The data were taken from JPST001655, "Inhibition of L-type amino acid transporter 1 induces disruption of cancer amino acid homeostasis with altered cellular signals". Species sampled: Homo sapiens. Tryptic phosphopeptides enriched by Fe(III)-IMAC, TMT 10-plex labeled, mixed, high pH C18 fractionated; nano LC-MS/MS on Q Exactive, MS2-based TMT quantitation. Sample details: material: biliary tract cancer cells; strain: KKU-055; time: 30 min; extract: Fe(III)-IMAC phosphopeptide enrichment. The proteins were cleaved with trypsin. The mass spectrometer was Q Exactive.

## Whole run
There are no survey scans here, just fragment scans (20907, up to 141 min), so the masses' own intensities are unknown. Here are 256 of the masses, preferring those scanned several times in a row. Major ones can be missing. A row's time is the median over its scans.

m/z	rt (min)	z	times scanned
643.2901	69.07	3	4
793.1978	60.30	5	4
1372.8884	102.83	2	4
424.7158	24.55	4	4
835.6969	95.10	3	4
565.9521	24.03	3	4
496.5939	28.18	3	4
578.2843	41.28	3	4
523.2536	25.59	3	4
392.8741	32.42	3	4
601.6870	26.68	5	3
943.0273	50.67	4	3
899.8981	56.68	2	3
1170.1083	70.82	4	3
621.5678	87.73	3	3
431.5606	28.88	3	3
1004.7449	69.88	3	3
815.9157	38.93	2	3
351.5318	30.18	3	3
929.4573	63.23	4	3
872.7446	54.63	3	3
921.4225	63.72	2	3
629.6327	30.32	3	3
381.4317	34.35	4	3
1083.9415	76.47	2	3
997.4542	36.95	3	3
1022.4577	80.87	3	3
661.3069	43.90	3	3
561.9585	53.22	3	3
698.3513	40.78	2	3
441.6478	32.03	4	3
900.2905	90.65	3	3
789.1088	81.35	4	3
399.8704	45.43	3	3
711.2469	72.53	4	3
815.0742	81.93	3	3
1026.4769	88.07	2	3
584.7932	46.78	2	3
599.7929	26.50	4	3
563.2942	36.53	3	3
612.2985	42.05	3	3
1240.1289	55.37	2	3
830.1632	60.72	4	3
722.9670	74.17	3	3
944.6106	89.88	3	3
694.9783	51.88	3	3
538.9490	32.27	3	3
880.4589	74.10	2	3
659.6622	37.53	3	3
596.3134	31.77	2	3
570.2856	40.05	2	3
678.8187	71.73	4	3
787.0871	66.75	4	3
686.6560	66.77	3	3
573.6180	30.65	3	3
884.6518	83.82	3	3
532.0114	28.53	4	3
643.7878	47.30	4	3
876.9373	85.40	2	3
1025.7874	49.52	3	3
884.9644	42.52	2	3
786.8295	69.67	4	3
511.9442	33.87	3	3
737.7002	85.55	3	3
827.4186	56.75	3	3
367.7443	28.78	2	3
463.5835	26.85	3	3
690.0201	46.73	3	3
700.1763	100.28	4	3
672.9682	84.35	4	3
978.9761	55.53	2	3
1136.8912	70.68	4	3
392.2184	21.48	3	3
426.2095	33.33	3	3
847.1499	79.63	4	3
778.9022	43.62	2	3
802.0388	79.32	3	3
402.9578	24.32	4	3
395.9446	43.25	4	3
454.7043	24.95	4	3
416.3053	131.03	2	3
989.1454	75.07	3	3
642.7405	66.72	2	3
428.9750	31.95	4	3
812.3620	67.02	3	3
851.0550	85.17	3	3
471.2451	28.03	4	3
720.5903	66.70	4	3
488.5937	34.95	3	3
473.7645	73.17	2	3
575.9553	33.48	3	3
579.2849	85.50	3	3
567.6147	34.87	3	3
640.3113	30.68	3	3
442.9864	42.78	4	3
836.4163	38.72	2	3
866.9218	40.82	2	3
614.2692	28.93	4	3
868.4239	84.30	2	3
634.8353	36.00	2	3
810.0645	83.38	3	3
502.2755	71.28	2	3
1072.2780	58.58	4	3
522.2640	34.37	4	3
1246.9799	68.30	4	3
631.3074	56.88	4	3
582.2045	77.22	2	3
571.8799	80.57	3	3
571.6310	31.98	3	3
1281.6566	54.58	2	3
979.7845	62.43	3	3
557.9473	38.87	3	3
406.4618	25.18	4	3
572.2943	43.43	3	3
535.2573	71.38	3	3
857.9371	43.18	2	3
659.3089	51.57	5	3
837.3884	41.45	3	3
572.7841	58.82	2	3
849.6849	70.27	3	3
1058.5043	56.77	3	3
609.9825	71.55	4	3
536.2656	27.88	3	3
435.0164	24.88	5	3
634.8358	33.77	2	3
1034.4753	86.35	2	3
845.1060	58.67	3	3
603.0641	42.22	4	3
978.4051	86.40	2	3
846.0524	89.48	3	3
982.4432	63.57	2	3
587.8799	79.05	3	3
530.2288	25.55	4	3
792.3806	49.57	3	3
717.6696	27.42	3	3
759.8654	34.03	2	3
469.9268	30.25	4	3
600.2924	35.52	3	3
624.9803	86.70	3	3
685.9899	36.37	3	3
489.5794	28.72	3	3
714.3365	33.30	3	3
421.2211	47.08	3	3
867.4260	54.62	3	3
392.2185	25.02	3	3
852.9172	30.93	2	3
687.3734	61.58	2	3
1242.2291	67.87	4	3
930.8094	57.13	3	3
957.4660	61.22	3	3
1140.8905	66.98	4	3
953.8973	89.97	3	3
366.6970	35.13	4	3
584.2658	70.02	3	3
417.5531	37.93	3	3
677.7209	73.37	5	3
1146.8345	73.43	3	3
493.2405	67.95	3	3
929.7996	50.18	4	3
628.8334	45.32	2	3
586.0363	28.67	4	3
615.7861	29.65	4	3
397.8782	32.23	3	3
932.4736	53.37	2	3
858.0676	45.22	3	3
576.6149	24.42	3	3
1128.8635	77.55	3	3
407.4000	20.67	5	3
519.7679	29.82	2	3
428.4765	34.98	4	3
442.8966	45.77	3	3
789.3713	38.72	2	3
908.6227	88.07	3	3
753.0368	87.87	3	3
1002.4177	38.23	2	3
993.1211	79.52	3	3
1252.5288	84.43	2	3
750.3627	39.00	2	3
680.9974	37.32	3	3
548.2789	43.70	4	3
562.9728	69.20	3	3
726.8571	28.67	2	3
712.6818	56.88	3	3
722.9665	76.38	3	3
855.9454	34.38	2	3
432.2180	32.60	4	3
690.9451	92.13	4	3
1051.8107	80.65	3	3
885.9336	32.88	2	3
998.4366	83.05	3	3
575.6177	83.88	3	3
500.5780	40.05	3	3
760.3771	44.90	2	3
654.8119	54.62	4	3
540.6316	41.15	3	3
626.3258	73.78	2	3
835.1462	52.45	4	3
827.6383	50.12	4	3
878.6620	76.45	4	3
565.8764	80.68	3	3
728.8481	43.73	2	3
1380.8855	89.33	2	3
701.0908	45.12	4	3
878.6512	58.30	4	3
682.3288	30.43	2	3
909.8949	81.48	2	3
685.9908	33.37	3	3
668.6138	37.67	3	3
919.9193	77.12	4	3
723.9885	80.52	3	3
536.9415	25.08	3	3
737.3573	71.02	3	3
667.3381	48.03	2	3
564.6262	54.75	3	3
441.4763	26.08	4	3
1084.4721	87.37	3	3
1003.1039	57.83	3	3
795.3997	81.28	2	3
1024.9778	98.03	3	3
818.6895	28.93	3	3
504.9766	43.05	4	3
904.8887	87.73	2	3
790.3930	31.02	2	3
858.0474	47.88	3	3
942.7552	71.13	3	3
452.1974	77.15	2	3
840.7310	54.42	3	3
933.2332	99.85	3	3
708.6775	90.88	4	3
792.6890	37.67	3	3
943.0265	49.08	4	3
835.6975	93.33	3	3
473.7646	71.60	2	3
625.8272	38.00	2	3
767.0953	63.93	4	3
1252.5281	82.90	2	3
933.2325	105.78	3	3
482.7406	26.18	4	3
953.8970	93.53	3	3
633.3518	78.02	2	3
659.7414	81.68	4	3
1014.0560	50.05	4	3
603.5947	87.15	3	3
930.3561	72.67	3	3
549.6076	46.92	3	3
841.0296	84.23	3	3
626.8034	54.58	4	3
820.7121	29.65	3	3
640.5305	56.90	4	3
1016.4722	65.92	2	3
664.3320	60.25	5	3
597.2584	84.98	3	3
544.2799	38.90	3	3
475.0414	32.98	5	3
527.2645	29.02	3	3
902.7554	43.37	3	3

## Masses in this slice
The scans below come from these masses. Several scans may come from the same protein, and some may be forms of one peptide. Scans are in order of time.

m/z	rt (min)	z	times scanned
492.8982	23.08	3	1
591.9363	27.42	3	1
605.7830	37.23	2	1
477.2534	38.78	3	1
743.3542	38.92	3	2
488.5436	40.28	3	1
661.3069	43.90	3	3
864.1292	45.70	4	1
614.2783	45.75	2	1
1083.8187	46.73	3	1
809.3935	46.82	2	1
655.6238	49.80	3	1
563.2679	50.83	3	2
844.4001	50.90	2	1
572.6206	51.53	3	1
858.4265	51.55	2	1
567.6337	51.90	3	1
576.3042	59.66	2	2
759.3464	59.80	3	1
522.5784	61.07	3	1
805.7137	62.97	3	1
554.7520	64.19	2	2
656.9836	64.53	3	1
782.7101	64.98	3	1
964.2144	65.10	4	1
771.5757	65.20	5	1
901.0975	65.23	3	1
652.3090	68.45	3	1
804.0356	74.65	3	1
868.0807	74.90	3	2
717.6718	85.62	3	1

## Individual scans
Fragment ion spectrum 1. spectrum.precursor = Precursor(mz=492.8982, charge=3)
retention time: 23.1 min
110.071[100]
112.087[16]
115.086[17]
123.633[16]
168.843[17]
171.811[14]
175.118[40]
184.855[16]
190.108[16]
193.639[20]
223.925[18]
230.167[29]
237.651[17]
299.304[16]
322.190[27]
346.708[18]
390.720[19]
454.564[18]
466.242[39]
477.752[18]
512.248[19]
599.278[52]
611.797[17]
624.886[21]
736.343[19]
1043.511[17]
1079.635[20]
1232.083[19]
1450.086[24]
Top candidate: (tmt)-RTSS(ph)HSSSYR
Certainty: tentative, 60%
Lower-ranked matches: (tmt)-RTS(ph)SHSSSYR (doubtful, 20%); (tmt)-RT(ph)SSHSSSYR (doubtful, 15%)
Positional isomers that this scan does not fully resolve.
Protein: Histone-lysine N-methyltransferase SETD2 (SETD2, Q9BYW2)
Fragment annotation for the first candidate: imm(H) at 110.071, y5 at 599.278, y1 at 175.118, b4-H3PO4^2+ at 322.190, b1^2+ at 193.639, y6 at 736.343, b5-H3PO4^2+ at 390.720, y4 at 512.248, b7-H3PO4^2+ at 477.752, imm(R-NH3) at 112.087

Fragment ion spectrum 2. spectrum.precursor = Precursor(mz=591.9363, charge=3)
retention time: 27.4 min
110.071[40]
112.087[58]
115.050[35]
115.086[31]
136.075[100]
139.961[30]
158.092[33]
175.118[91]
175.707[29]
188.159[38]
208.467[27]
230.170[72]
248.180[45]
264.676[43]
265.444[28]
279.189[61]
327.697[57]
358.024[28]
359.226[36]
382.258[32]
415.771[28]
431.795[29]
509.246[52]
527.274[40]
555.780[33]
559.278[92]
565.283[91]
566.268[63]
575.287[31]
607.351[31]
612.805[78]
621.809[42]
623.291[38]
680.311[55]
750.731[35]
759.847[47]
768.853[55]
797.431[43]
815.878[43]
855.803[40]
Top candidate: unassigned

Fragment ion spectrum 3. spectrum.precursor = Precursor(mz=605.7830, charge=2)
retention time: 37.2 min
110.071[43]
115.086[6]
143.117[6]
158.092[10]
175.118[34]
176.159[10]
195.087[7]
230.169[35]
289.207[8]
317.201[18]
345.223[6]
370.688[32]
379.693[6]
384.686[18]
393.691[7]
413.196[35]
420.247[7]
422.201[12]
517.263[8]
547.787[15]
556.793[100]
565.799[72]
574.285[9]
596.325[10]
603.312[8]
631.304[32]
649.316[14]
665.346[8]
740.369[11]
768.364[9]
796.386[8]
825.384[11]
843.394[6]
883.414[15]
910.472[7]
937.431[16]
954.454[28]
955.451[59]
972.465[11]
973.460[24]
Top candidate: (tmt)-SMS(ph)GGHGLR
Certainty: confident, 99%
Protein: Tuberin (TSC2, P49815)
Fragment annotation: precursor-H3PO4^2+ at 556.793, imm(H) at 110.071, b7-H3PO4^2+ at 413.196, cleaved tag at 230.169, y1 at 175.118, b5-H3PO4 at 631.304, b6-H3PO4^2+ at 384.686, b1 at 317.201, b7-H3PO4 at 825.384, y1-NH3 at 158.092, y6 at 596.325, b4-H3PO4 at 574.285, b6-H3PO4 at 768.364, b3-H3PO4 at 517.263, a1 at 289.207, y8-H3PO4 at 796.386, y7-H3PO4 at 665.346, GH internal at 195.087, a2 at 420.247, y3 at 345.223

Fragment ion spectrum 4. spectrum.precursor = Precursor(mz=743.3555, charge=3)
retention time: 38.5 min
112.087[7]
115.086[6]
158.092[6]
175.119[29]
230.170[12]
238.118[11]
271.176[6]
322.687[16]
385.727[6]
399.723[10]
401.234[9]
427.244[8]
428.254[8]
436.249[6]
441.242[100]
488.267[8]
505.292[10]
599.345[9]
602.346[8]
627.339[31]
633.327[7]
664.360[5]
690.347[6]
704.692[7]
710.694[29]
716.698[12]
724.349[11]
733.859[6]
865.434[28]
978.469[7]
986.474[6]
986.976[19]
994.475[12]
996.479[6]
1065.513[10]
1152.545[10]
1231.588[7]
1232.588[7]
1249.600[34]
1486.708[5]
Top candidate: (tmt)-GNSRPGT(ph)PSAEGGSTSSTLR
Certainty: confident, 99%
Protein: General transcription factor IIF subunit 1 (GTF2F1, P35269)
Fragment annotation: b7-H3PO4^2+ at 441.242, y13 at 1249.600, b4-NH3 at 627.339, y1 at 175.119, precursor-H3PO4^3+ at 710.694, y9 at 865.434, b4^2+ at 322.687, y10 at 994.475, cleaved tag at 230.170, y12 at 1152.545, y11 at 1065.513, b6^2+ at 399.723, b2 at 401.234, b3 at 488.267, imm(R-NH3) at 112.087, y13-H2O M+1 at 1232.588, y13-H2O at 1231.588, b11-H3PO4^2+ at 633.327, y1-NH3 at 158.092, b14-H3PO4^2+ at 733.859, b13-H3PO4^2+ at 690.347, y2-NH3 at 271.176, y16-H3PO4 at 1486.708, y6 at 664.360

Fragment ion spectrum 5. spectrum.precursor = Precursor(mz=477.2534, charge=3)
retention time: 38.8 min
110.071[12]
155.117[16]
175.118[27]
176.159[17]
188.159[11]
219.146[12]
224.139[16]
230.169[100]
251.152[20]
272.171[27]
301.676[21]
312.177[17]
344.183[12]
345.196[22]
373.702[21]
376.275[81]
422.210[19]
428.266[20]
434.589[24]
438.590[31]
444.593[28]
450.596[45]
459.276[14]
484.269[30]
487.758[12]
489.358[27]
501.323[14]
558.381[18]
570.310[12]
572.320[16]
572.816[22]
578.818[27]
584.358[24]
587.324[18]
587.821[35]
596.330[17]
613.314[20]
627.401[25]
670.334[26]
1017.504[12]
Top candidate: (tmt)-DREGSS(ph)LK(tmt)
Certainty: fairly confident, 85%
Lower-ranked matches: (tmt)-DREGS(ph)SLK(tmt) (doubtful, 10%)
Positional isomers that this scan does not fully resolve.
Protein: Elongin-A (ELOA, Q14241)
Fragment annotation for the first candidate: cleaved tag at 230.169, y1 at 376.275, b2-NH3 at 484.269, precursor-H3PO4^3+ at 444.593, y2 at 489.358, b4-NH3 at 670.334, b1 at 345.196, b2^2+ at 251.152, b3-NH3 at 613.314, b6-H3PO4^2+ at 422.210, y3-H3PO4 at 558.381, b4^2+ at 344.183

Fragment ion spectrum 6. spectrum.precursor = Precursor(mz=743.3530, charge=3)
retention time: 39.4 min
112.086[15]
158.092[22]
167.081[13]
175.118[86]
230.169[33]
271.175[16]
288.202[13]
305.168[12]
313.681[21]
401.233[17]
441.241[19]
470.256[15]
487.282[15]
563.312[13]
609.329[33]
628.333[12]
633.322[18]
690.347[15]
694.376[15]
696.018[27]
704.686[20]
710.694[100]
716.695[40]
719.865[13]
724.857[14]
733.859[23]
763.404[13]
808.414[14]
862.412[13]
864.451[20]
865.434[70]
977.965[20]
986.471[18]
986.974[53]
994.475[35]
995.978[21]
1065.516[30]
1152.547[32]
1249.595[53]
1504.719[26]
The same precursor as scan 4. A modification may sit on another residue here, which would move the fragments between the two sites. Shared peaks include that scan's b2, y1, y9, y10, y11, y12 and y13.
Top candidate: (tmt)-GNS(ph)RPGTPSAEGGSTSSTLR
Certainty: confident, 98%
Protein: General transcription factor IIF subunit 1 (GTF2F1, P35269)
Fragment annotation: precursor-H3PO4^3+ at 710.694, y1 at 175.118, y9 at 865.434, y13 at 1249.595, y10 at 994.475, cleaved tag at 230.169, y12 at 1152.547, y11 at 1065.516, y16 at 1504.719, b14-H3PO4^2+ at 733.859, y1-NH3 at 158.092, b4-H3PO4^2+ at 313.681, b7-H3PO4^2+ at 441.241, b11-H3PO4^2+ at 633.322, b2 at 401.233, y2-NH3 at 271.175, imm(R-NH3) at 112.086, b3-H3PO4 at 470.256, b13-H3PO4^2+ at 690.347, y8 at 808.414, y2 at 288.202, y5 at 563.312

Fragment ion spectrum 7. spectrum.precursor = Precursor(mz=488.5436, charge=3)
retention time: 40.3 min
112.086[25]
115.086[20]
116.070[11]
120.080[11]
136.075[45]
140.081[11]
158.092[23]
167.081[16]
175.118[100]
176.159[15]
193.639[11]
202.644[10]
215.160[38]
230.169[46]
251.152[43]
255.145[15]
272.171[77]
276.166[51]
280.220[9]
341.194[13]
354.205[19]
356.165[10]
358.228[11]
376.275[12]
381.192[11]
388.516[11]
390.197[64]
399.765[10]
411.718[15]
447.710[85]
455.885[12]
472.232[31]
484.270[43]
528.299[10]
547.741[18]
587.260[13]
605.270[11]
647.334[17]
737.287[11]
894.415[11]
Top candidate: (tmt)-RDYDDMS(ph)PR
Certainty: confident, 99%
Protein: Heterogeneous nuclear ribonucleoprotein K (HNRNPK, P61978)
Fragment annotation: y1 at 175.118, b5^2+ at 447.710, y2 at 272.171, b4^2+ at 390.197, cleaved tag at 230.169, imm(Y) at 136.075, b2-NH3 at 484.270, b2^2+ at 251.152, y4-H3PO4 at 472.232, imm(R-NH3) at 112.086, y1-NH3 at 158.092, b7-H3PO4^2+ at 547.741, b3-NH3 at 647.334, y2-NH3 at 255.145, y3-H3PO4 at 341.194, y5-H3PO4 at 587.260, precursor-H3PO4^3+ at 455.885, b1^2+ at 193.639, b5 at 894.415, b4-H2O^2+ at 381.192

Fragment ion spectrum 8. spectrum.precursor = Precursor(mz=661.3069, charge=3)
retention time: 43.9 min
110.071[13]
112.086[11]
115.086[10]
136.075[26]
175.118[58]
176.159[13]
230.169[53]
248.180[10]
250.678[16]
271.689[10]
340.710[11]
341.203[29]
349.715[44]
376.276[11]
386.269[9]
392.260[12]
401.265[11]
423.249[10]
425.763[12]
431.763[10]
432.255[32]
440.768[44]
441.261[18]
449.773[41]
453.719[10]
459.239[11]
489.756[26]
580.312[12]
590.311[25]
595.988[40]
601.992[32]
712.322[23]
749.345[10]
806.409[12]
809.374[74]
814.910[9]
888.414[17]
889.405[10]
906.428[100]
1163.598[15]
Top candidate: (tmt)-RRSS(ph)LS(ph)PPSSAYER
Certainty: leaning, 70%
Lower-ranked matches: (tmt)-RRS(ph)SLS(ph)PPSSAYER (doubtful, 25%)
Positional isomers that this scan does not fully resolve.
Protein: Histone-lysine N-methyltransferase SETD2 (SETD2, Q9BYW2)
Fragment annotation for the first candidate: y8 at 906.428, y7 at 809.374, y1 at 175.118, cleaved tag at 230.169, b4-H3PO4^2+ at 349.715, imm(Y) at 136.075, b6-H3PO4^2+ at 489.756, y6 at 712.322, y8-H2O at 888.414, imm(R-NH3) at 112.086, y8^2+ at 453.719, y8-NH3 at 889.405, b11-H2O^2+ at 749.345, b2^2+ at 271.689, b1 at 386.269

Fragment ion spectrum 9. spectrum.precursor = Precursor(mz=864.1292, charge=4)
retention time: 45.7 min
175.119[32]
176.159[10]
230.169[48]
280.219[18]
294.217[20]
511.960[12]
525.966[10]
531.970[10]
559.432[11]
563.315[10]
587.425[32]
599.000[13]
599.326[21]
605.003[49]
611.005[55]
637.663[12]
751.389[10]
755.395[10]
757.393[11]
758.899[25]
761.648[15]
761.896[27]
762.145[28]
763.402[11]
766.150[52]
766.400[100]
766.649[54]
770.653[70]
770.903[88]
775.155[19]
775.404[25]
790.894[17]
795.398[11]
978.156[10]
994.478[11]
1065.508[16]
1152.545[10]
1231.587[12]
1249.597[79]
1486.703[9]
Top candidate: (tmt)-K(tmt)PS(ph)GGSS(ph)RGNS(ph)RPGT(ph)PSAEGGSTSSTLR
Certainty: doubtful, 25%
Lower-ranked matches: (tmt)-K(tmt)PS(ph)GGS(ph)SRGNS(ph)RPGT(ph)PSAEGGSTSSTLR (doubtful, 25%); (tmt)-K(tmt)PS(ph)GGS(ph)S(ph)RGNSRPGT(ph)PSAEGGSTSSTLR (doubtful, 20%); (tmt)-K(tmt)PSGGS(ph)S(ph)RGNS(ph)RPGT(ph)PSAEGGSTSSTLR (doubtful, 15%); something unlisted (doubtful, 15%)
Positional isomers that this scan does not fully resolve.
Protein: General transcription factor IIF subunit 1 (GTF2F1, P35269)
Fragment annotation for the first candidate: y13 at 1249.597, cleaved tag at 230.169, y1 at 175.119, b1 at 587.425, b1^2+ at 294.217, y11 at 1065.508, y13-H2O at 1231.587, a1 at 559.432, y10 at 994.478, y5 at 563.315, y7 at 751.389, y12 at 1152.545, y16-H3PO4 at 1486.703

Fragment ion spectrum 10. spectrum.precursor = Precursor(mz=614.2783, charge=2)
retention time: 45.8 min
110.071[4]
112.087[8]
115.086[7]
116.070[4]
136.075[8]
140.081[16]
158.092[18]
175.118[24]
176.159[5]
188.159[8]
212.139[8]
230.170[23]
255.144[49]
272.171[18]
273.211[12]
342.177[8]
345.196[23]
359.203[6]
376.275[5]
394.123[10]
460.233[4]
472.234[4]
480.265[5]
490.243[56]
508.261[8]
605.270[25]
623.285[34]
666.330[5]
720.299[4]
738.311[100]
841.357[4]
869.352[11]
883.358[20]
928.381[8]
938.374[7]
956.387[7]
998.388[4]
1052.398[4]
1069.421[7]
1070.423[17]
Top candidate: (tmt)-DYDDMSPR
Certainty: confident, 99%
Protein: Heterogeneous nuclear ribonucleoprotein K (HNRNPK, P61978)
Fragment annotation: b4 at 738.311, y4 at 490.243, y2-NH3 at 255.144, b3 at 623.285, y5 at 605.270, y1 at 175.118, cleaved tag at 230.170, b1 at 345.196, y7 at 883.358, y2 at 272.171, y1-NH3 at 158.092, b5 at 869.352, YDD internal at 394.123, y3-NH3 at 342.177, imm(R-NH3) at 112.087, imm(Y) at 136.075, b2 at 508.261, b6 at 956.387, b6-H2O at 938.374, y3 at 359.203, a2 at 480.265, y4-H2O at 472.234, a5 at 841.357, y6 at 720.299

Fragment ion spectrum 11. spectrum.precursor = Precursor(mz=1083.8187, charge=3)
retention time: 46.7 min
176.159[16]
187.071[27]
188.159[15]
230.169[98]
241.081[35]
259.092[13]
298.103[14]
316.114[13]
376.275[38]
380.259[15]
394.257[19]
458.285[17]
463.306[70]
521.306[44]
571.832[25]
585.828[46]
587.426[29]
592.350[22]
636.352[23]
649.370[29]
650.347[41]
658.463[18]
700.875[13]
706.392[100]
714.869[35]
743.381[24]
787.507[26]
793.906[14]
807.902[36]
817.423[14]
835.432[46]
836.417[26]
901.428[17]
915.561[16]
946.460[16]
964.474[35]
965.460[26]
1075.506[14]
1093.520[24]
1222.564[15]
Top candidate: (tmt)-K(tmt)AEQGS(ph)EEEGEGEEEEEEGGESK(tmt)
Certainty: confident, 99%
Protein: ATP-binding cassette sub-family F member 1 (ABCF1, Q8NE71)
Fragment annotation: y5 at 706.392, cleaved tag at 230.169, y2 at 463.306, b7-H3PO4^2+ at 585.828, y6 at 835.432, b6-H3PO4^2+ at 521.306, b8-H3PO4^2+ at 650.347, y1 at 376.275, b11-H3PO4^2+ at 807.902, y7 at 964.474, EE-H2O internal at 241.081, b9-H3PO4^2+ at 714.869, y4 at 649.370, b1 at 587.426, EG internal at 187.071, b14-H3PO4^2+ at 965.460, b12-H3PO4^2+ at 836.417, b3 at 787.507, y8 at 1093.520, b10-H3PO4^2+ at 743.381, y3 at 592.350, b3^2+ at 394.257, b2 at 658.463, b4^2+ at 458.285, y7-H2O at 946.460, b4 at 915.561, y9 at 1222.564, y6-H2O at 817.423, y8-H2O at 1075.506, EEG-H2O internal at 298.103, EE internal at 259.092, EEG internal at 316.114

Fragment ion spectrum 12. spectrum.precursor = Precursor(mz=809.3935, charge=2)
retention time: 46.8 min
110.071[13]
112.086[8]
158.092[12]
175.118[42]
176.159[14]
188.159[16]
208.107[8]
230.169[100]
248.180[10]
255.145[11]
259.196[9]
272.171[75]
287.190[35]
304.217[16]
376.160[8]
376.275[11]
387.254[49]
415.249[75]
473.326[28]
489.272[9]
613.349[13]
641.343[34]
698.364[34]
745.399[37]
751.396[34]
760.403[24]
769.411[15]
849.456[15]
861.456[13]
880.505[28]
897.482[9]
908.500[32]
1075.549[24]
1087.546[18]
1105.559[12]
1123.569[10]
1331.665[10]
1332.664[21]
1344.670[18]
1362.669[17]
Top candidate: (tmt)-GQPEGPLPSSS(ph)PR
Certainty: leaning, 80%
Lower-ranked matches: (tmt)-GQPEGPLPS(ph)SSPR (doubtful, 10%); (tmt)-GQPEGPLPSS(ph)SPR (doubtful, 5%)
Positional isomers that this scan does not fully resolve.
Protein: Tuberin (TSC2, P49815)
Fragment annotation for the first candidate: cleaved tag at 230.169, y2 at 272.171, b2 at 415.249, a2 at 387.254, y1 at 175.118, b1 at 287.190, b5 at 698.364, b4 at 641.343, b7 at 908.500, a7 at 880.505, b9-NH3 at 1075.549, precursor-H3PO4^2+ at 760.403, a4 at 613.349, y1-NH3 at 158.092, y11-H3PO4 at 1105.559, y2-NH3 at 255.145, a1 at 259.196, imm(R-NH3) at 112.086

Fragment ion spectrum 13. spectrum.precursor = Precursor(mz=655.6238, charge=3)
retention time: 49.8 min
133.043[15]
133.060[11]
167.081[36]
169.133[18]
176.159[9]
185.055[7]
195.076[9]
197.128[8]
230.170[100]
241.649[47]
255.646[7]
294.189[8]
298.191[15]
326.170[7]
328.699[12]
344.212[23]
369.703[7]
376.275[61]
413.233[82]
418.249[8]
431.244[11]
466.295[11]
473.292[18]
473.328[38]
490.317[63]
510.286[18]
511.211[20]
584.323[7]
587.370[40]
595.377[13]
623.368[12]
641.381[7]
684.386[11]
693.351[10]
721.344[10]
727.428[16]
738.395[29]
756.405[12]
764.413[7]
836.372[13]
Top candidate: (tmt)-NS(ph)PLDC(cam)GSAS(ph)PNK(tmt)
Certainty: confident, 98%
Protein: Ankyrin repeat domain-containing protein 17 (ANKRD17, O75179)
Fragment annotation: cleaved tag at 230.170, b2-H3PO4 at 413.233, y2 at 490.317, y1 at 376.275, y3 at 587.370, b5-H3PO4 at 738.395, b1 at 344.212, b2 at 511.211, y2-NH3 at 473.292, b3-H3PO4 at 510.286, y5-H3PO4 at 727.428, imm(C(cam)) at 133.043, b5 at 836.372, b4-H3PO4 at 623.368, y4-H3PO4^2+ at 328.699, b4 at 721.344, a4 at 693.351, y3^2+ at 294.189, PLD internal at 326.170

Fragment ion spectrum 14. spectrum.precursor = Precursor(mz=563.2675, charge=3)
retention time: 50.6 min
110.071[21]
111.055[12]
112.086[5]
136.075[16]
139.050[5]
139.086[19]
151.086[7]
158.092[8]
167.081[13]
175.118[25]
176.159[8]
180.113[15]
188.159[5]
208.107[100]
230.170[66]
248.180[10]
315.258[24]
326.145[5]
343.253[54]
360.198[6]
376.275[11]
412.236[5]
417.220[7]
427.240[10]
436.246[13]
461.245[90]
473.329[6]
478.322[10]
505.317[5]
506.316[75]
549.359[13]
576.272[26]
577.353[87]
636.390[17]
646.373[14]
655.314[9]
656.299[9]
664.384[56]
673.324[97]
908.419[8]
Top candidate: (tmt)-IYASSS(ph)PPDTGQR
Certainty: fairly confident, 95%
Protein: 5'-AMP-activated protein kinase subunit gamma-2 (PRKAG2, Q9UGJ0)
Fragment annotation: y6 at 673.324, y4 at 461.245, b3 at 577.353, b2 at 506.316, cleaved tag at 230.170, b4 at 664.384, b1 at 343.253, y5 at 576.272, y1 at 175.118, a1 at 315.258, a4 at 636.390, imm(Y) at 136.075, b4-H2O at 646.373, a3 at 549.359, a2 at 478.322, y6-NH3 at 656.299, y6-H2O at 655.314, y1-NH3 at 158.092, y3 at 360.198, imm(R-NH3) at 112.086

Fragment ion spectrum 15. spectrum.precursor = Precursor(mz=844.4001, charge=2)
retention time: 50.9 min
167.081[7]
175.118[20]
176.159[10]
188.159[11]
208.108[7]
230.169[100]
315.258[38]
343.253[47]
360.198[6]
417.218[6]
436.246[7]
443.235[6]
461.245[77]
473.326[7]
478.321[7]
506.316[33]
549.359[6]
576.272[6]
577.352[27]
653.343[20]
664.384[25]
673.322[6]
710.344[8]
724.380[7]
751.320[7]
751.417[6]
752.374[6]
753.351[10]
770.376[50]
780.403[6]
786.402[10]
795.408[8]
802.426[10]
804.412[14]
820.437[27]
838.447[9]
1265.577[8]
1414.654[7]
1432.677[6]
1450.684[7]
The same neutral mass as scan 14, at another charge and at about the same time. Shared peaks include scan 14's b2, b3, b4, y1, y3, y4, y5 and y6.
Top candidate: (tmt)-IYASSS(ph)PPDTGQR
Certainty: confident, 98%
Protein: 5'-AMP-activated protein kinase subunit gamma-2 (PRKAG2, Q9UGJ0)
Fragment annotation: cleaved tag at 230.169, y4 at 461.245, y7 at 770.376, b1 at 343.253, a1 at 315.258, b2 at 506.316, b6-H3PO4 at 820.437, b3 at 577.352, b4 at 664.384, y1 at 175.118, y7-NH3 at 753.351, precursor-H3PO4^2+ at 795.408, a2 at 478.321, b5 at 751.417, a3 at 549.359, y6 at 673.322, y3 at 360.198, y4-H2O at 443.235, y5 at 576.272

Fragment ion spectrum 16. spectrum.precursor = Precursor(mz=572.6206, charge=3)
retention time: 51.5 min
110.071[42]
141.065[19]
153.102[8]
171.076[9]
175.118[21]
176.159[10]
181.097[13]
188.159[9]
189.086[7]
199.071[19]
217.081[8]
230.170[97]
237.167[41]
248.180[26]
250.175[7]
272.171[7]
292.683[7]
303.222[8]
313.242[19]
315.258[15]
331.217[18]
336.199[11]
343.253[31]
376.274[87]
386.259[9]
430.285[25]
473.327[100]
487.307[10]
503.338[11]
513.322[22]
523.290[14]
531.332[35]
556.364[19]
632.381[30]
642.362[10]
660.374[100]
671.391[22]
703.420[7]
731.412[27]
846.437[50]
Top candidate: (tmt)-LSTEADTDT(ph)PK(tmt)
Certainty: confident, 99%
Protein: Histone-lysine N-methyltransferase SETD2 (SETD2, Q9BYW2)
Fragment annotation: y2 at 473.327, b4 at 660.374, cleaved tag at 230.170, y1 at 376.274, b6 at 846.437, y2^2+ at 237.167, b3 at 531.332, b1 at 343.253, a4 at 632.381, b5 at 731.412, b2 at 430.285, b3-H2O at 513.322, y4-H3PO4 at 671.391, y3-H3PO4 at 556.364, DT-H2O internal at 199.071, a1 at 315.258, a3 at 503.338, y4-H3PO4^2+ at 336.199, b4-H2O at 642.362, ST-H2O internal at 171.076, DT internal at 217.081, ST internal at 189.086, a5 at 703.420

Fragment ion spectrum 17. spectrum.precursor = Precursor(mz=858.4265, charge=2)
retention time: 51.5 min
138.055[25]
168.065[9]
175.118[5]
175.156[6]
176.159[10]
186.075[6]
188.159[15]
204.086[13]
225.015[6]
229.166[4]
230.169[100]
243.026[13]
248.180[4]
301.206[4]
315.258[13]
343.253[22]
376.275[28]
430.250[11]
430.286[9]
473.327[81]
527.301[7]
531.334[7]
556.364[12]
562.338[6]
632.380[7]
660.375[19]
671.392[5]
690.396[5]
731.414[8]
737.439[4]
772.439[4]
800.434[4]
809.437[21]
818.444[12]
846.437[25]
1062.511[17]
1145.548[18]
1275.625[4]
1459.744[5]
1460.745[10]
Same neutral mass as scan 16, in a different charge state and at about the same time. The peaks in common include scan 16's b1, b2, b3, b4, b5, b6, y1 and y2.
Top candidate: (tmt)-LSTEADTDT(ph)PK(tmt)
Certainty: confident, 99%
Protein: Histone-lysine N-methyltransferase SETD2 (SETD2, Q9BYW2)
Fragment annotation: cleaved tag at 230.169, y2 at 473.327, y1 at 376.275, b6 at 846.437, b1 at 343.253, precursor-H3PO4^2+ at 809.437, b4 at 660.375, b9-H3PO4 at 1145.548, b8 at 1062.511, a1 at 315.258, y3-H3PO4 at 556.364, a6 at 818.444, b2 at 430.286, b5 at 731.414, a4 at 632.380, b3 at 531.334, y4-H3PO4 at 671.392, y10-H3PO4 at 1275.625, y5-H3PO4 at 772.439

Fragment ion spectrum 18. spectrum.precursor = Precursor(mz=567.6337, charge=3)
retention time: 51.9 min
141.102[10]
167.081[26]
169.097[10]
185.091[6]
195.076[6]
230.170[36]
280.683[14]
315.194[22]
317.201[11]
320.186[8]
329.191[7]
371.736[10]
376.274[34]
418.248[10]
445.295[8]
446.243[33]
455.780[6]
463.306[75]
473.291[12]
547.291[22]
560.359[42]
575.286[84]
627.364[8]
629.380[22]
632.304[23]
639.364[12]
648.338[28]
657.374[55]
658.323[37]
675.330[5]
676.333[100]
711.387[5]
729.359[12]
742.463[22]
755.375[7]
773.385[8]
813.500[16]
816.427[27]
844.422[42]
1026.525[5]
Top candidate: unknown

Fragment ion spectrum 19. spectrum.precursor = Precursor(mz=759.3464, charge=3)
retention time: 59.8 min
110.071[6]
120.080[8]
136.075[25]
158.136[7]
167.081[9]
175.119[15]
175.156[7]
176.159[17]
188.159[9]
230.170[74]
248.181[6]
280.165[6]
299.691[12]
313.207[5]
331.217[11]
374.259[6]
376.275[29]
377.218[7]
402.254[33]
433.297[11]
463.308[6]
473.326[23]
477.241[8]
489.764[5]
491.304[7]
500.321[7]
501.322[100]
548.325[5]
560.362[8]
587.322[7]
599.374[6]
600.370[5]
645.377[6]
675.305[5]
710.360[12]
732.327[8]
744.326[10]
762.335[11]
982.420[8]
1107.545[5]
Top candidate: (tmt)-TAVPPLSEGDGYSS(ph)ENTSR
Certainty: leaning, 70%
Lower-ranked matches: (tmt)-TAVPPLSEGDGYS(ph)SENTSR (doubtful, 10%); something unlisted (doubtful, 20%)
Positional isomers that this scan does not fully resolve.
Protein: Histone-lysine N-methyltransferase SETD2 (SETD2, Q9BYW2), if the peptide is right
Fragment annotation for the first candidate: b3 at 501.322, cleaved tag at 230.170, b2 at 402.254, imm(Y) at 136.075, a3 at 473.326, y1 at 175.119, y7-H3PO4 at 762.335, b1 at 331.217, y4 at 477.241, y9-H3PO4 at 982.420, a2 at 374.259, y6-H3PO4 at 675.305

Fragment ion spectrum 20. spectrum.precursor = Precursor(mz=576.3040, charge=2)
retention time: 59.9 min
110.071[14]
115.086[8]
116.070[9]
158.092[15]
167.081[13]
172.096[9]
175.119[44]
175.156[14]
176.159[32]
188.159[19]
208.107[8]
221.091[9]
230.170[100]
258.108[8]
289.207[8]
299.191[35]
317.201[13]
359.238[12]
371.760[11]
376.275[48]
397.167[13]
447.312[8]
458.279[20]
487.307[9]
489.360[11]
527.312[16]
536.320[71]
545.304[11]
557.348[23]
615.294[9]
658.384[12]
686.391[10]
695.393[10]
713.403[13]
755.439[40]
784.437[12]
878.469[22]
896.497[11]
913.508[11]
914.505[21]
Top candidate: (tmt)-S(ph)PLGEALR
Certainty: confident, 99%
Protein: OCIA domain-containing protein 1 (OCIAD1, Q9NX40)
Fragment annotation: cleaved tag at 230.170, y1 at 175.119, y7 at 755.439, precursor-H3PO4^2+ at 527.312, y1-NH3 at 158.092, b1 at 397.167, y3 at 359.238, y6 at 658.384, y5 at 545.304, b5-H3PO4 at 695.393, GEA internal at 258.108

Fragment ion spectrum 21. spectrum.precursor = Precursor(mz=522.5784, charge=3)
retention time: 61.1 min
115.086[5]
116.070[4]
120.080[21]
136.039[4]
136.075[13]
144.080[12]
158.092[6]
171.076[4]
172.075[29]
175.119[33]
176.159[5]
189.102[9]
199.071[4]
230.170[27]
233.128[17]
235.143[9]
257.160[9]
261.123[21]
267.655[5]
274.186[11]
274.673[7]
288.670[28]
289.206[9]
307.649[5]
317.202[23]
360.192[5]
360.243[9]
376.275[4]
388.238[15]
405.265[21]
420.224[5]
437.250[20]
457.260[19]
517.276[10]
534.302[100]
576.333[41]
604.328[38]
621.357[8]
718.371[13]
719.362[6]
Top candidate: (tmt)-SAS(ph)FNTDPYVR
Certainty: confident, 98%
Protein: Protein argonaute-2 (AGO2, Q9UKV8)
Fragment annotation: y4 at 534.302, b4-H3PO4 at 604.328, y1 at 175.119, cleaved tag at 230.170, b1 at 317.202, imm(F) at 120.080, PY internal at 261.123, y3 at 437.250, b3-H3PO4 at 457.260, PY-CO internal at 233.128, b2 at 388.238, b5-H3PO4 at 718.371, imm(Y) at 136.075, y2 at 274.186, y4-NH3 at 517.276, y2-NH3 at 257.160, a1 at 289.206, a2 at 360.243, y1-NH3 at 158.092, y3-NH3 at 420.224, y4^2+ at 267.655, PYV internal at 360.192

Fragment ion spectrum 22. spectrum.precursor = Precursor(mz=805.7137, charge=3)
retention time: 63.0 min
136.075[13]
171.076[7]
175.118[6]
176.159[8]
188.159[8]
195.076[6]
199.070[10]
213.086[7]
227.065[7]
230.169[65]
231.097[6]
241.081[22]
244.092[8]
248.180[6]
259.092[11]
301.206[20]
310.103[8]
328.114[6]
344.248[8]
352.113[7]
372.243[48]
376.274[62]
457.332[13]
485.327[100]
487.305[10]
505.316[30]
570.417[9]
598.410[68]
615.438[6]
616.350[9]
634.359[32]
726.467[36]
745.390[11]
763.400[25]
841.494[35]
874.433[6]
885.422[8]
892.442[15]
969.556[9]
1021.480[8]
Top candidate: (tmt)-AALIQDQS(ph)EEEEEEEK(tmt)
Certainty: confident, 99%
Protein: ATP-binding cassette sub-family F member 1 (ABCF1, Q8NE71)
Fragment annotation: b3 at 485.327, b4 at 598.410, cleaved tag at 230.169, y1 at 376.274, b2 at 372.243, b5 at 726.467, b6 at 841.494, y3 at 634.359, y2 at 505.316, y4 at 763.400, EE-H2O internal at 241.081, b1 at 301.206, y5 at 892.442, a3 at 457.332, EE internal at 259.092, y4-H2O at 745.390, y2-H2O at 487.305, b7 at 969.556, y3-H2O at 616.350, a4 at 570.417, QD internal at 244.092, y6 at 1021.480, a2 at 344.248, y5-H2O at 874.433, EE-CO internal at 231.097

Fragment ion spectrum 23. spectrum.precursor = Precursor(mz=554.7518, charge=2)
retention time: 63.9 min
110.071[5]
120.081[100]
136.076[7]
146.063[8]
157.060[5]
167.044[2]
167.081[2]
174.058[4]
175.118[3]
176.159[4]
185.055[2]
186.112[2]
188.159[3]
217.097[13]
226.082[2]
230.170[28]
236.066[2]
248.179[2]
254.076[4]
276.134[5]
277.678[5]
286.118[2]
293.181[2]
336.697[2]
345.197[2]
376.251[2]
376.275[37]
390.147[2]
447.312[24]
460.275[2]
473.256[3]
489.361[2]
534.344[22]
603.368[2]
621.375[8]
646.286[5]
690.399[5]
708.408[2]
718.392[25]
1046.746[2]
Top candidate: (ac)-MFS(ph)SSAK(tmt)
Certainty: confident, 98%
Protein: Small ribosomal subunit protein eS7 (RPS7, P62081)
Fragment annotation: imm(F) at 120.081, y1 at 376.275, cleaved tag at 230.170, y2 at 447.312, y3 at 534.344, y4 at 621.375, a1 at 146.063, y5-H3PO4 at 690.399, b1 at 174.058, b3-H3PO4 at 390.147, y4-H2O at 603.368

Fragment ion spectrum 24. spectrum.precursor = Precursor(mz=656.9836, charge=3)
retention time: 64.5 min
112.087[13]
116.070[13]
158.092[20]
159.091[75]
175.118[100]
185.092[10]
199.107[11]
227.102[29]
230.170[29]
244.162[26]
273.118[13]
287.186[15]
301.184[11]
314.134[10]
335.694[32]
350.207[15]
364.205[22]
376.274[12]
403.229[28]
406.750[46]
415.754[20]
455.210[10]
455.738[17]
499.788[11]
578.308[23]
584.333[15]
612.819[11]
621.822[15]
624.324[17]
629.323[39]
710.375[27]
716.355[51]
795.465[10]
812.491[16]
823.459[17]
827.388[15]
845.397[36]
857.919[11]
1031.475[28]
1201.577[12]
Top candidate: (tmt)-TRNS(ph)GIWESPELDR
Certainty: confident, 99%
Protein: Rho guanine nucleotide exchange factor 11 (ARHGEF11, O15085)
Fragment annotation: y1 at 175.118, imm(W) at 159.091, y6 at 716.355, y5 at 629.323, y7 at 845.397, b4-H3PO4^2+ at 335.694, PE internal at 227.102, cleaved tag at 230.170, y8 at 1031.475, y3 at 403.229, b2^2+ at 244.162, b8-H3PO4^2+ at 578.308, b5-H3PO4^2+ at 364.205, y1-NH3 at 158.092, precursor-H3PO4^3+ at 624.324, b9-H3PO4^2+ at 621.822, b3-NH3 at 584.333, y7-H2O at 827.388, imm(R-NH3) at 112.087, y2-NH3 at 273.118, y10 at 1201.577, PE-CO internal at 199.107, b3^2+ at 301.184, SP internal at 185.092, PELD internal at 455.210, ESP internal at 314.134

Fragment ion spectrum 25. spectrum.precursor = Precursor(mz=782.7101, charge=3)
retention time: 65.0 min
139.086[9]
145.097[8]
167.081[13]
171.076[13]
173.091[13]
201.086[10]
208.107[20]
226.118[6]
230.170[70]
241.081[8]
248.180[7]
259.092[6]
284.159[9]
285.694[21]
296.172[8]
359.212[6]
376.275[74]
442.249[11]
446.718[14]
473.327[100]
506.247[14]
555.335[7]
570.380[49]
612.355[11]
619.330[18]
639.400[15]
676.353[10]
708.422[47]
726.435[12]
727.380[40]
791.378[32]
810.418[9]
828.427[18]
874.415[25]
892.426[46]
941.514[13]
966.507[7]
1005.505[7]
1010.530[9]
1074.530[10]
Top candidate: (tmt)-M(ox)EIGDTLSTAEESS(ph)PPK(tmt)
Certainty: fairly confident, 95%
Protein: Histone-lysine N-methyltransferase SETD2 (SETD2, Q9BYW2)
Fragment annotation: y2 at 473.327, y1 at 376.275, cleaved tag at 230.170, y3 at 570.380, b6 at 892.426, b5-CH4SO at 727.380, b5 at 791.378, b6-H2O at 874.415, y3^2+ at 285.694, b3 at 619.330, b6-CH4SO at 828.427, y4-H3PO4 at 639.400, b2 at 506.247, b7-CH4SO at 941.514, TA internal at 173.091, y5-H3PO4 at 726.435, b2-CH4SO at 442.249, b4-CH4SO at 612.355, b8-H2O at 1074.530, AE internal at 201.086, b4 at 676.353, TA-CO internal at 145.097, EE-H2O internal at 241.081, b3-CH4SO at 555.335, b7 at 1005.505, EE internal at 259.092

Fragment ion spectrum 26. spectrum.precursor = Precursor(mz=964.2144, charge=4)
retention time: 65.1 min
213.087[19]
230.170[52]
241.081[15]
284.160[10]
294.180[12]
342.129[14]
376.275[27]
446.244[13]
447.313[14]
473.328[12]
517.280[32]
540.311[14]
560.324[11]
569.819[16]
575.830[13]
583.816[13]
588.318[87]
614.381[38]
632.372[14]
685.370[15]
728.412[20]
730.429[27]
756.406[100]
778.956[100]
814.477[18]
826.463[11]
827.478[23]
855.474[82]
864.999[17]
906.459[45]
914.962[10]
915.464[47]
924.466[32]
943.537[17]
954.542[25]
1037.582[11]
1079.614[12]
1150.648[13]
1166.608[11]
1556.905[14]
Top candidate: (tmt)-GTEAPAVVT(ph)EEEDDDEETAPPVIAPRPDHTK(tmt)
Certainty: confident, 98%
Protein: Serine/threonine-protein kinase PAK 2 (PAK2, Q13177)
Fragment annotation: b6 at 756.406, y12^2+ at 778.956, b4 at 588.318, b7 at 855.474, cleaved tag at 230.170, y3 at 614.381, b3 at 517.280, y11^2+ at 730.429, y1 at 376.275, b8 at 954.542, a7 at 827.478, a6 at 728.412, PD internal at 213.087, y13^2+ at 814.477, y14^2+ at 864.999, b5 at 685.370, y9^2+ at 632.372, y7^2+ at 540.311, y12 at 1556.905, y8^2+ at 575.830, y8 at 1150.648, PPV internal at 294.180, y7 at 1079.614, a4 at 560.324, y5 at 826.463, b9-H3PO4 at 1037.582

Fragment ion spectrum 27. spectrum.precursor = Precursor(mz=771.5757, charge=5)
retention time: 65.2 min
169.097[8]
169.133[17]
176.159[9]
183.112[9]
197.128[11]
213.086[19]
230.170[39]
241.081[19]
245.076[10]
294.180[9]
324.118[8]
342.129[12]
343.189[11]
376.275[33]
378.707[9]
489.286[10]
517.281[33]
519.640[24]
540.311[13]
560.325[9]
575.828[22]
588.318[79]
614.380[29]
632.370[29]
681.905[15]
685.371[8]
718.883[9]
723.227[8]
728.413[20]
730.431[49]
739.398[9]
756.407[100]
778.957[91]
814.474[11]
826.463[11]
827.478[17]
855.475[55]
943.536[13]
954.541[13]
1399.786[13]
Top candidate: (tmt)-GTEAPAVVT(ph)EEEDDDEETAPPVIAPRPDHTK(tmt)
Certainty: tentative, 50%
Lower-ranked matches: (tmt)-GTEAPAVVTEEEDDDEET(ph)APPVIAPRPDHTK(tmt) (tentative, 50%)
Positional isomers that this scan does not fully resolve.
Protein: Serine/threonine-protein kinase PAK 2 (PAK2, Q13177)
Fragment annotation for the first candidate: b6 at 756.407, y12^2+ at 778.957, b4 at 588.318, b7 at 855.475, y11^2+ at 730.431, cleaved tag at 230.170, b3 at 517.281, y1 at 376.275, y3 at 614.380, y9^2+ at 632.370, y12^3+ at 519.640, y8^2+ at 575.828, a6 at 728.413, PD internal at 213.086, a7 at 827.478, PV-CO internal at 169.133, y10^2+ at 681.905, b8 at 954.541, y7^2+ at 540.311, PV internal at 197.128, y5 at 826.463, y13^2+ at 814.474, ED internal at 245.076, a3 at 489.286, PPV internal at 294.180, a4 at 560.325, AP internal at 169.097, b5 at 685.371

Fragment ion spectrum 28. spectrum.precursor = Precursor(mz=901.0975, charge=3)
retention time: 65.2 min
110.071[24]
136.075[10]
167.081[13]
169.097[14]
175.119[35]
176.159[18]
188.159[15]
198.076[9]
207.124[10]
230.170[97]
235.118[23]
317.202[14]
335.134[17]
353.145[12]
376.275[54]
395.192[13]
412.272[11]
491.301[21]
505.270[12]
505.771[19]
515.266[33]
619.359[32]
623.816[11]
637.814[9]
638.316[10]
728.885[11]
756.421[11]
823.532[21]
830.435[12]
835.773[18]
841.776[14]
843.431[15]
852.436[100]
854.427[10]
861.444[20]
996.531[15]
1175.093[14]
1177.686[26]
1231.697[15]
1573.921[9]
Top candidate: (tmt)-SES(ph)PFRETEPLVS(ph)PHQDK(tmt)
Certainty: fairly confident, 85%
Lower-ranked matches: something unlisted (doubtful, 15%)
Protein: Histone-lysine N-methyltransferase SETD2 (SETD2, Q9BYW2)
Fragment annotation: cleaved tag at 230.170, y1 at 376.275, b3-H3PO4 at 515.266, y3 at 619.359, imm(H) at 110.071, y2 at 491.301, y9-H3PO4 at 1231.697, b1 at 317.202, y4 at 756.421, b9-H3PO4^2+ M+1 at 638.316, b9-H3PO4^2+ at 637.814

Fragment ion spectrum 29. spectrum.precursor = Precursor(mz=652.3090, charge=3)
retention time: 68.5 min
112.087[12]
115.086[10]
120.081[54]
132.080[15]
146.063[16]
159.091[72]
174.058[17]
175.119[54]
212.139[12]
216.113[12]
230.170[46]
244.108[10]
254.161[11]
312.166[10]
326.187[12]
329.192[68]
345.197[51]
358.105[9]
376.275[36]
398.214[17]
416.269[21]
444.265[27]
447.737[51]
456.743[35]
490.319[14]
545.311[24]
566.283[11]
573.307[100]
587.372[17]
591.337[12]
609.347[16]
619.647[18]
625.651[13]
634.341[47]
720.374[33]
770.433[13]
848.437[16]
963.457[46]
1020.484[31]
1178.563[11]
Top candidate: (tmt)-DVEFQDGWPRS(ph)PGR
Certainty: fairly confident, 90%
Protein: Signal-induced proliferation-associated 1-like protein 3 (SIPA1L3, O60292)
Fragment annotation: b3 at 573.307, imm(W) at 159.091, y3 at 329.192, imm(F) at 120.081, y1 at 175.119, y8-H3PO4^2+ at 447.737, b1 at 345.197, b6 at 963.457, cleaved tag at 230.170, b4 at 720.374, b7 at 1020.484, b2 at 444.265, a3 at 545.311, a2 at 416.269, precursor-H3PO4^3+ at 619.647, y4-H3PO4 at 398.214, b5 at 848.437, imm(R-NH3) at 112.087, GW-CO internal at 216.113, y6-H3PO4^2+ at 326.187, PR internal at 254.161, y3-NH3 at 312.166, GW internal at 244.108

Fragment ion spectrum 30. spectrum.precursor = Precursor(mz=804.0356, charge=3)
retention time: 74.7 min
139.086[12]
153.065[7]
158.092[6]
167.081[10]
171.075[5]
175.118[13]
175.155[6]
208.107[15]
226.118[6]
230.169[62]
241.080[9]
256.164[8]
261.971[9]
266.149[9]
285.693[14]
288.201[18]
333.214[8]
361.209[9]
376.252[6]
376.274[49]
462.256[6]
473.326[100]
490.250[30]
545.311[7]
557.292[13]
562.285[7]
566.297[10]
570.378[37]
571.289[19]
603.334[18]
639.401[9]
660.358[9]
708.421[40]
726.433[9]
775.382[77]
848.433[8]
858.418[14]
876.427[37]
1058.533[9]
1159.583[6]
Relative to scan 25, this peptide measures about 63.98 Da heavier. Recurring here: that scan's y1, y2, y3 and y3^2+.
Top candidate: (tmt)-MEIGDTLS(ph)TAEESS(ph)PPK(tmt)
Certainty: leaning, 65%
Lower-ranked matches: (tmt)-MEIGDTLST(ph)AEESS(ph)PPK(tmt) (doubtful, 20%); (tmt)-MEIGDTLSTAEES(ph)S(ph)PPK(tmt) (doubtful, 5%); (tmt)-MEIGDTLS(ph)TAEES(ph)SPPK(tmt) (doubtful, 5%)
Positional isomers that this scan does not fully resolve.
Protein: Histone-lysine N-methyltransferase SETD2 (SETD2, Q9BYW2)
Fragment annotation for the first candidate: y2 at 473.326, b5 at 775.382, cleaved tag at 230.169, y1 at 376.274, b6 at 876.427, y3 at 570.378, b2 at 490.250, b3 at 603.334, b6-H2O at 858.418, y3^2+ at 285.693, y5-H3PO4 at 726.433, b1 at 361.209, b8-H3PO4 at 1058.533, y4-H3PO4 at 639.401, b4 at 660.358, a6 at 848.433, a1 at 333.214, a2 at 462.256, b9-H3PO4 at 1159.583

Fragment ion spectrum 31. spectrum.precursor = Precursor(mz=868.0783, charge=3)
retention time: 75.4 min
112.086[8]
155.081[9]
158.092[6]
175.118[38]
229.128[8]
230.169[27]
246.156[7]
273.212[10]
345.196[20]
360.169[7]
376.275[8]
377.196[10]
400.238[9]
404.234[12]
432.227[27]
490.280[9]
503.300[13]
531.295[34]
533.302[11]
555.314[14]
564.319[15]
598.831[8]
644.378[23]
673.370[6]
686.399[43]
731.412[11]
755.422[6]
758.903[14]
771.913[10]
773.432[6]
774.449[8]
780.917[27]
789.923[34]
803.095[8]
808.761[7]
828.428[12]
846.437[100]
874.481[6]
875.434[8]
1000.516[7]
Top candidate: (tmt)-NS(ph)VLSDPGLDS(ph)PRTSPVIMAR with an M+1 precursor
Certainty: tentative, 50%
Lower-ranked matches: (tmt)-NSVLS(ph)DPGLDS(ph)PRTSPVIMAR with an M+1 precursor (tentative, 40%)
Positional isomers that this scan does not fully resolve.
Protein: Rho guanine nucleotide exchange factor 11 (ARHGEF11, O15085)
Fragment annotation for the first candidate: y6 at 686.399, y1 at 175.118, y15-H3PO4^2+ at 789.923, cleaved tag at 230.169, y10^2+ at 564.319, y10-H2O^2+ at 555.314, y3 at 377.196, y4 at 490.280, y2-NH3 at 229.128, y11-H3PO4^2+ at 598.831, imm(R-NH3) at 112.086, y3-NH3 at 360.169, y2 at 246.156, y7 at 773.432, y1-NH3 at 158.092, y7-H2O at 755.422, y8 at 874.481

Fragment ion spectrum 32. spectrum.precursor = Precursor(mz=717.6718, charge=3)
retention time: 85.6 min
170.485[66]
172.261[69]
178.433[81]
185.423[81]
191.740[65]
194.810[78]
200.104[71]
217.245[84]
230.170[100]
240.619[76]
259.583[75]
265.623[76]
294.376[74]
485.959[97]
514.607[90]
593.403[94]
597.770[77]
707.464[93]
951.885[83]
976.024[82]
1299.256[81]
Top candidate: unassigned

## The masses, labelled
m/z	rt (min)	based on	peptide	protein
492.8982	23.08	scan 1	(tmt)-RTSS(ph)HSSSYR (site uncertain)	SETD2
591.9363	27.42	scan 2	no label	-
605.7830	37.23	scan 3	(tmt)-SMS(ph)GGHGLR	TSC2
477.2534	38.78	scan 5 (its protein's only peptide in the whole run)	(tmt)-DREGSS(ph)LK(tmt) (site uncertain)	ELOA (rests on one peptide)
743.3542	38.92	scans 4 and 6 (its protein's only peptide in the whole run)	(tmt)-GNSRPGT(ph)PSAEGGSTSSTLR	GTF2F1 (rests on one peptide)
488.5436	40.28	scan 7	(tmt)-RDYDDMS(ph)PR	HNRNPK
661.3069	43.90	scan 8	(tmt)-RRSS(ph)LS(ph)PPSSAYER (site uncertain)	SETD2
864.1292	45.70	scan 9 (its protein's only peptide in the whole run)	(tmt)-K(tmt)PS(ph)GGSS(ph)RGNS(ph)RPGT(ph)PSAEGGSTSSTLR (site uncertain)	GTF2F1 (rests on one peptide)
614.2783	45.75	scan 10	(tmt)-DYDDMSPR	HNRNPK
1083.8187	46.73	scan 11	(tmt)-K(tmt)AEQGS(ph)EEEGEGEEEEEEGGESK(tmt)	ABCF1
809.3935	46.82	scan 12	(tmt)-GQPEGPLPSSS(ph)PR (site uncertain)	TSC2
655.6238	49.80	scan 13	(tmt)-NS(ph)PLDC(cam)GSAS(ph)PNK(tmt)	ANKRD17
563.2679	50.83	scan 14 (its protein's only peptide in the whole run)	(tmt)-IYASSS(ph)PPDTGQR	PRKAG2 (rests on one peptide)
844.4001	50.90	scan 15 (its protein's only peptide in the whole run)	(tmt)-IYASSS(ph)PPDTGQR	PRKAG2 (rests on one peptide)
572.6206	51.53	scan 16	(tmt)-LSTEADTDT(ph)PK(tmt)	SETD2
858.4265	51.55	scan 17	(tmt)-LSTEADTDT(ph)PK(tmt)	SETD2
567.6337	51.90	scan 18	no label	-
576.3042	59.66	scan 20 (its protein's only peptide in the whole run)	(tmt)-S(ph)PLGEALR	OCIAD1 (rests on one peptide)
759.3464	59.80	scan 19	(tmt)-TAVPPLSEGDGYSS(ph)ENTSR (uncertain)	SETD2, if the peptide is right
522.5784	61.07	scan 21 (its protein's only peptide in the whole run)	(tmt)-SAS(ph)FNTDPYVR	AGO2 (rests on one peptide)
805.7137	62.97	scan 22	(tmt)-AALIQDQS(ph)EEEEEEEK(tmt)	ABCF1
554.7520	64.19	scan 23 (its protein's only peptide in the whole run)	(ac)-MFS(ph)SSAK(tmt)	RPS7 (rests on one peptide)
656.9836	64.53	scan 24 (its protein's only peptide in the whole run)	(tmt)-TRNS(ph)GIWESPELDR	ARHGEF11 (rests on one peptide)
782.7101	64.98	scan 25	(tmt)-M(ox)EIGDTLSTAEESS(ph)PPK(tmt)	SETD2
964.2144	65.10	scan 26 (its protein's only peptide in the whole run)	(tmt)-GTEAPAVVT(ph)EEEDDDEETAPPVIAPRPDHTK(tmt)	PAK2 (rests on one peptide)
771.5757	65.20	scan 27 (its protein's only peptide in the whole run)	(tmt)-GTEAPAVVT(ph)EEEDDDEETAPPVIAPRPDHTK(tmt) (site uncertain)	PAK2 (rests on one peptide)
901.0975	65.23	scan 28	(tmt)-SES(ph)PFRETEPLVS(ph)PHQDK(tmt)	SETD2
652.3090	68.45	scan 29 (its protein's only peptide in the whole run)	(tmt)-DVEFQDGWPRS(ph)PGR	SIPA1L3 (rests on one peptide)
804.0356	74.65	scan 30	(tmt)-MEIGDTLS(ph)TAEESS(ph)PPK(tmt) (site uncertain)	SETD2
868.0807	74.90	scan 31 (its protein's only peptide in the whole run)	(tmt)-NS(ph)VLSDPGLDS(ph)PRTSPVIMAR with an M+1 precursor (site uncertain)	ARHGEF11 (rests on one peptide)
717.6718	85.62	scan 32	no label	-

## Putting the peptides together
- Scans 1, 8, 16, 17, 25, 28 and 30: 5 peptides of Histone-lysine N-methyltransferase SETD2 (SETD2, Q9BYW2). These scans cover residues 118-134, 472-481, 742-759, 1864-1874 and 2077-2090 of its 2564 residues. Scan 19 may belong here too.
- Scans 3 and 12: 2 peptides of Tuberin (TSC2, P49815). These scans cover residues 1130-1138 and 1439-1451 of its 1807 residues.
- Scans 4, 6 and 9: 2 peptides of General transcription factor IIF subunit 1 (GTF2F1, P35269). These scans cover residues 375-402 of its 517 residues.
- Scans 7 and 10: 2 peptides of Heterogeneous nuclear ribonucleoprotein K (HNRNPK, P61978). These scans cover residues 278-286 of its 463 residues.
- Scans 11 and 22: 2 peptides of ATP-binding cassette sub-family F member 1 (ABCF1, Q8NE71). These scans cover residues 133-148 and 223-245 of its 845 residues.
- Scans 24 and 31: 2 peptides of Rho guanine nucleotide exchange factor 11 (ARHGEF11, O15085). These scans cover residues 241-261 and 1292-1305 of its 1522 residues.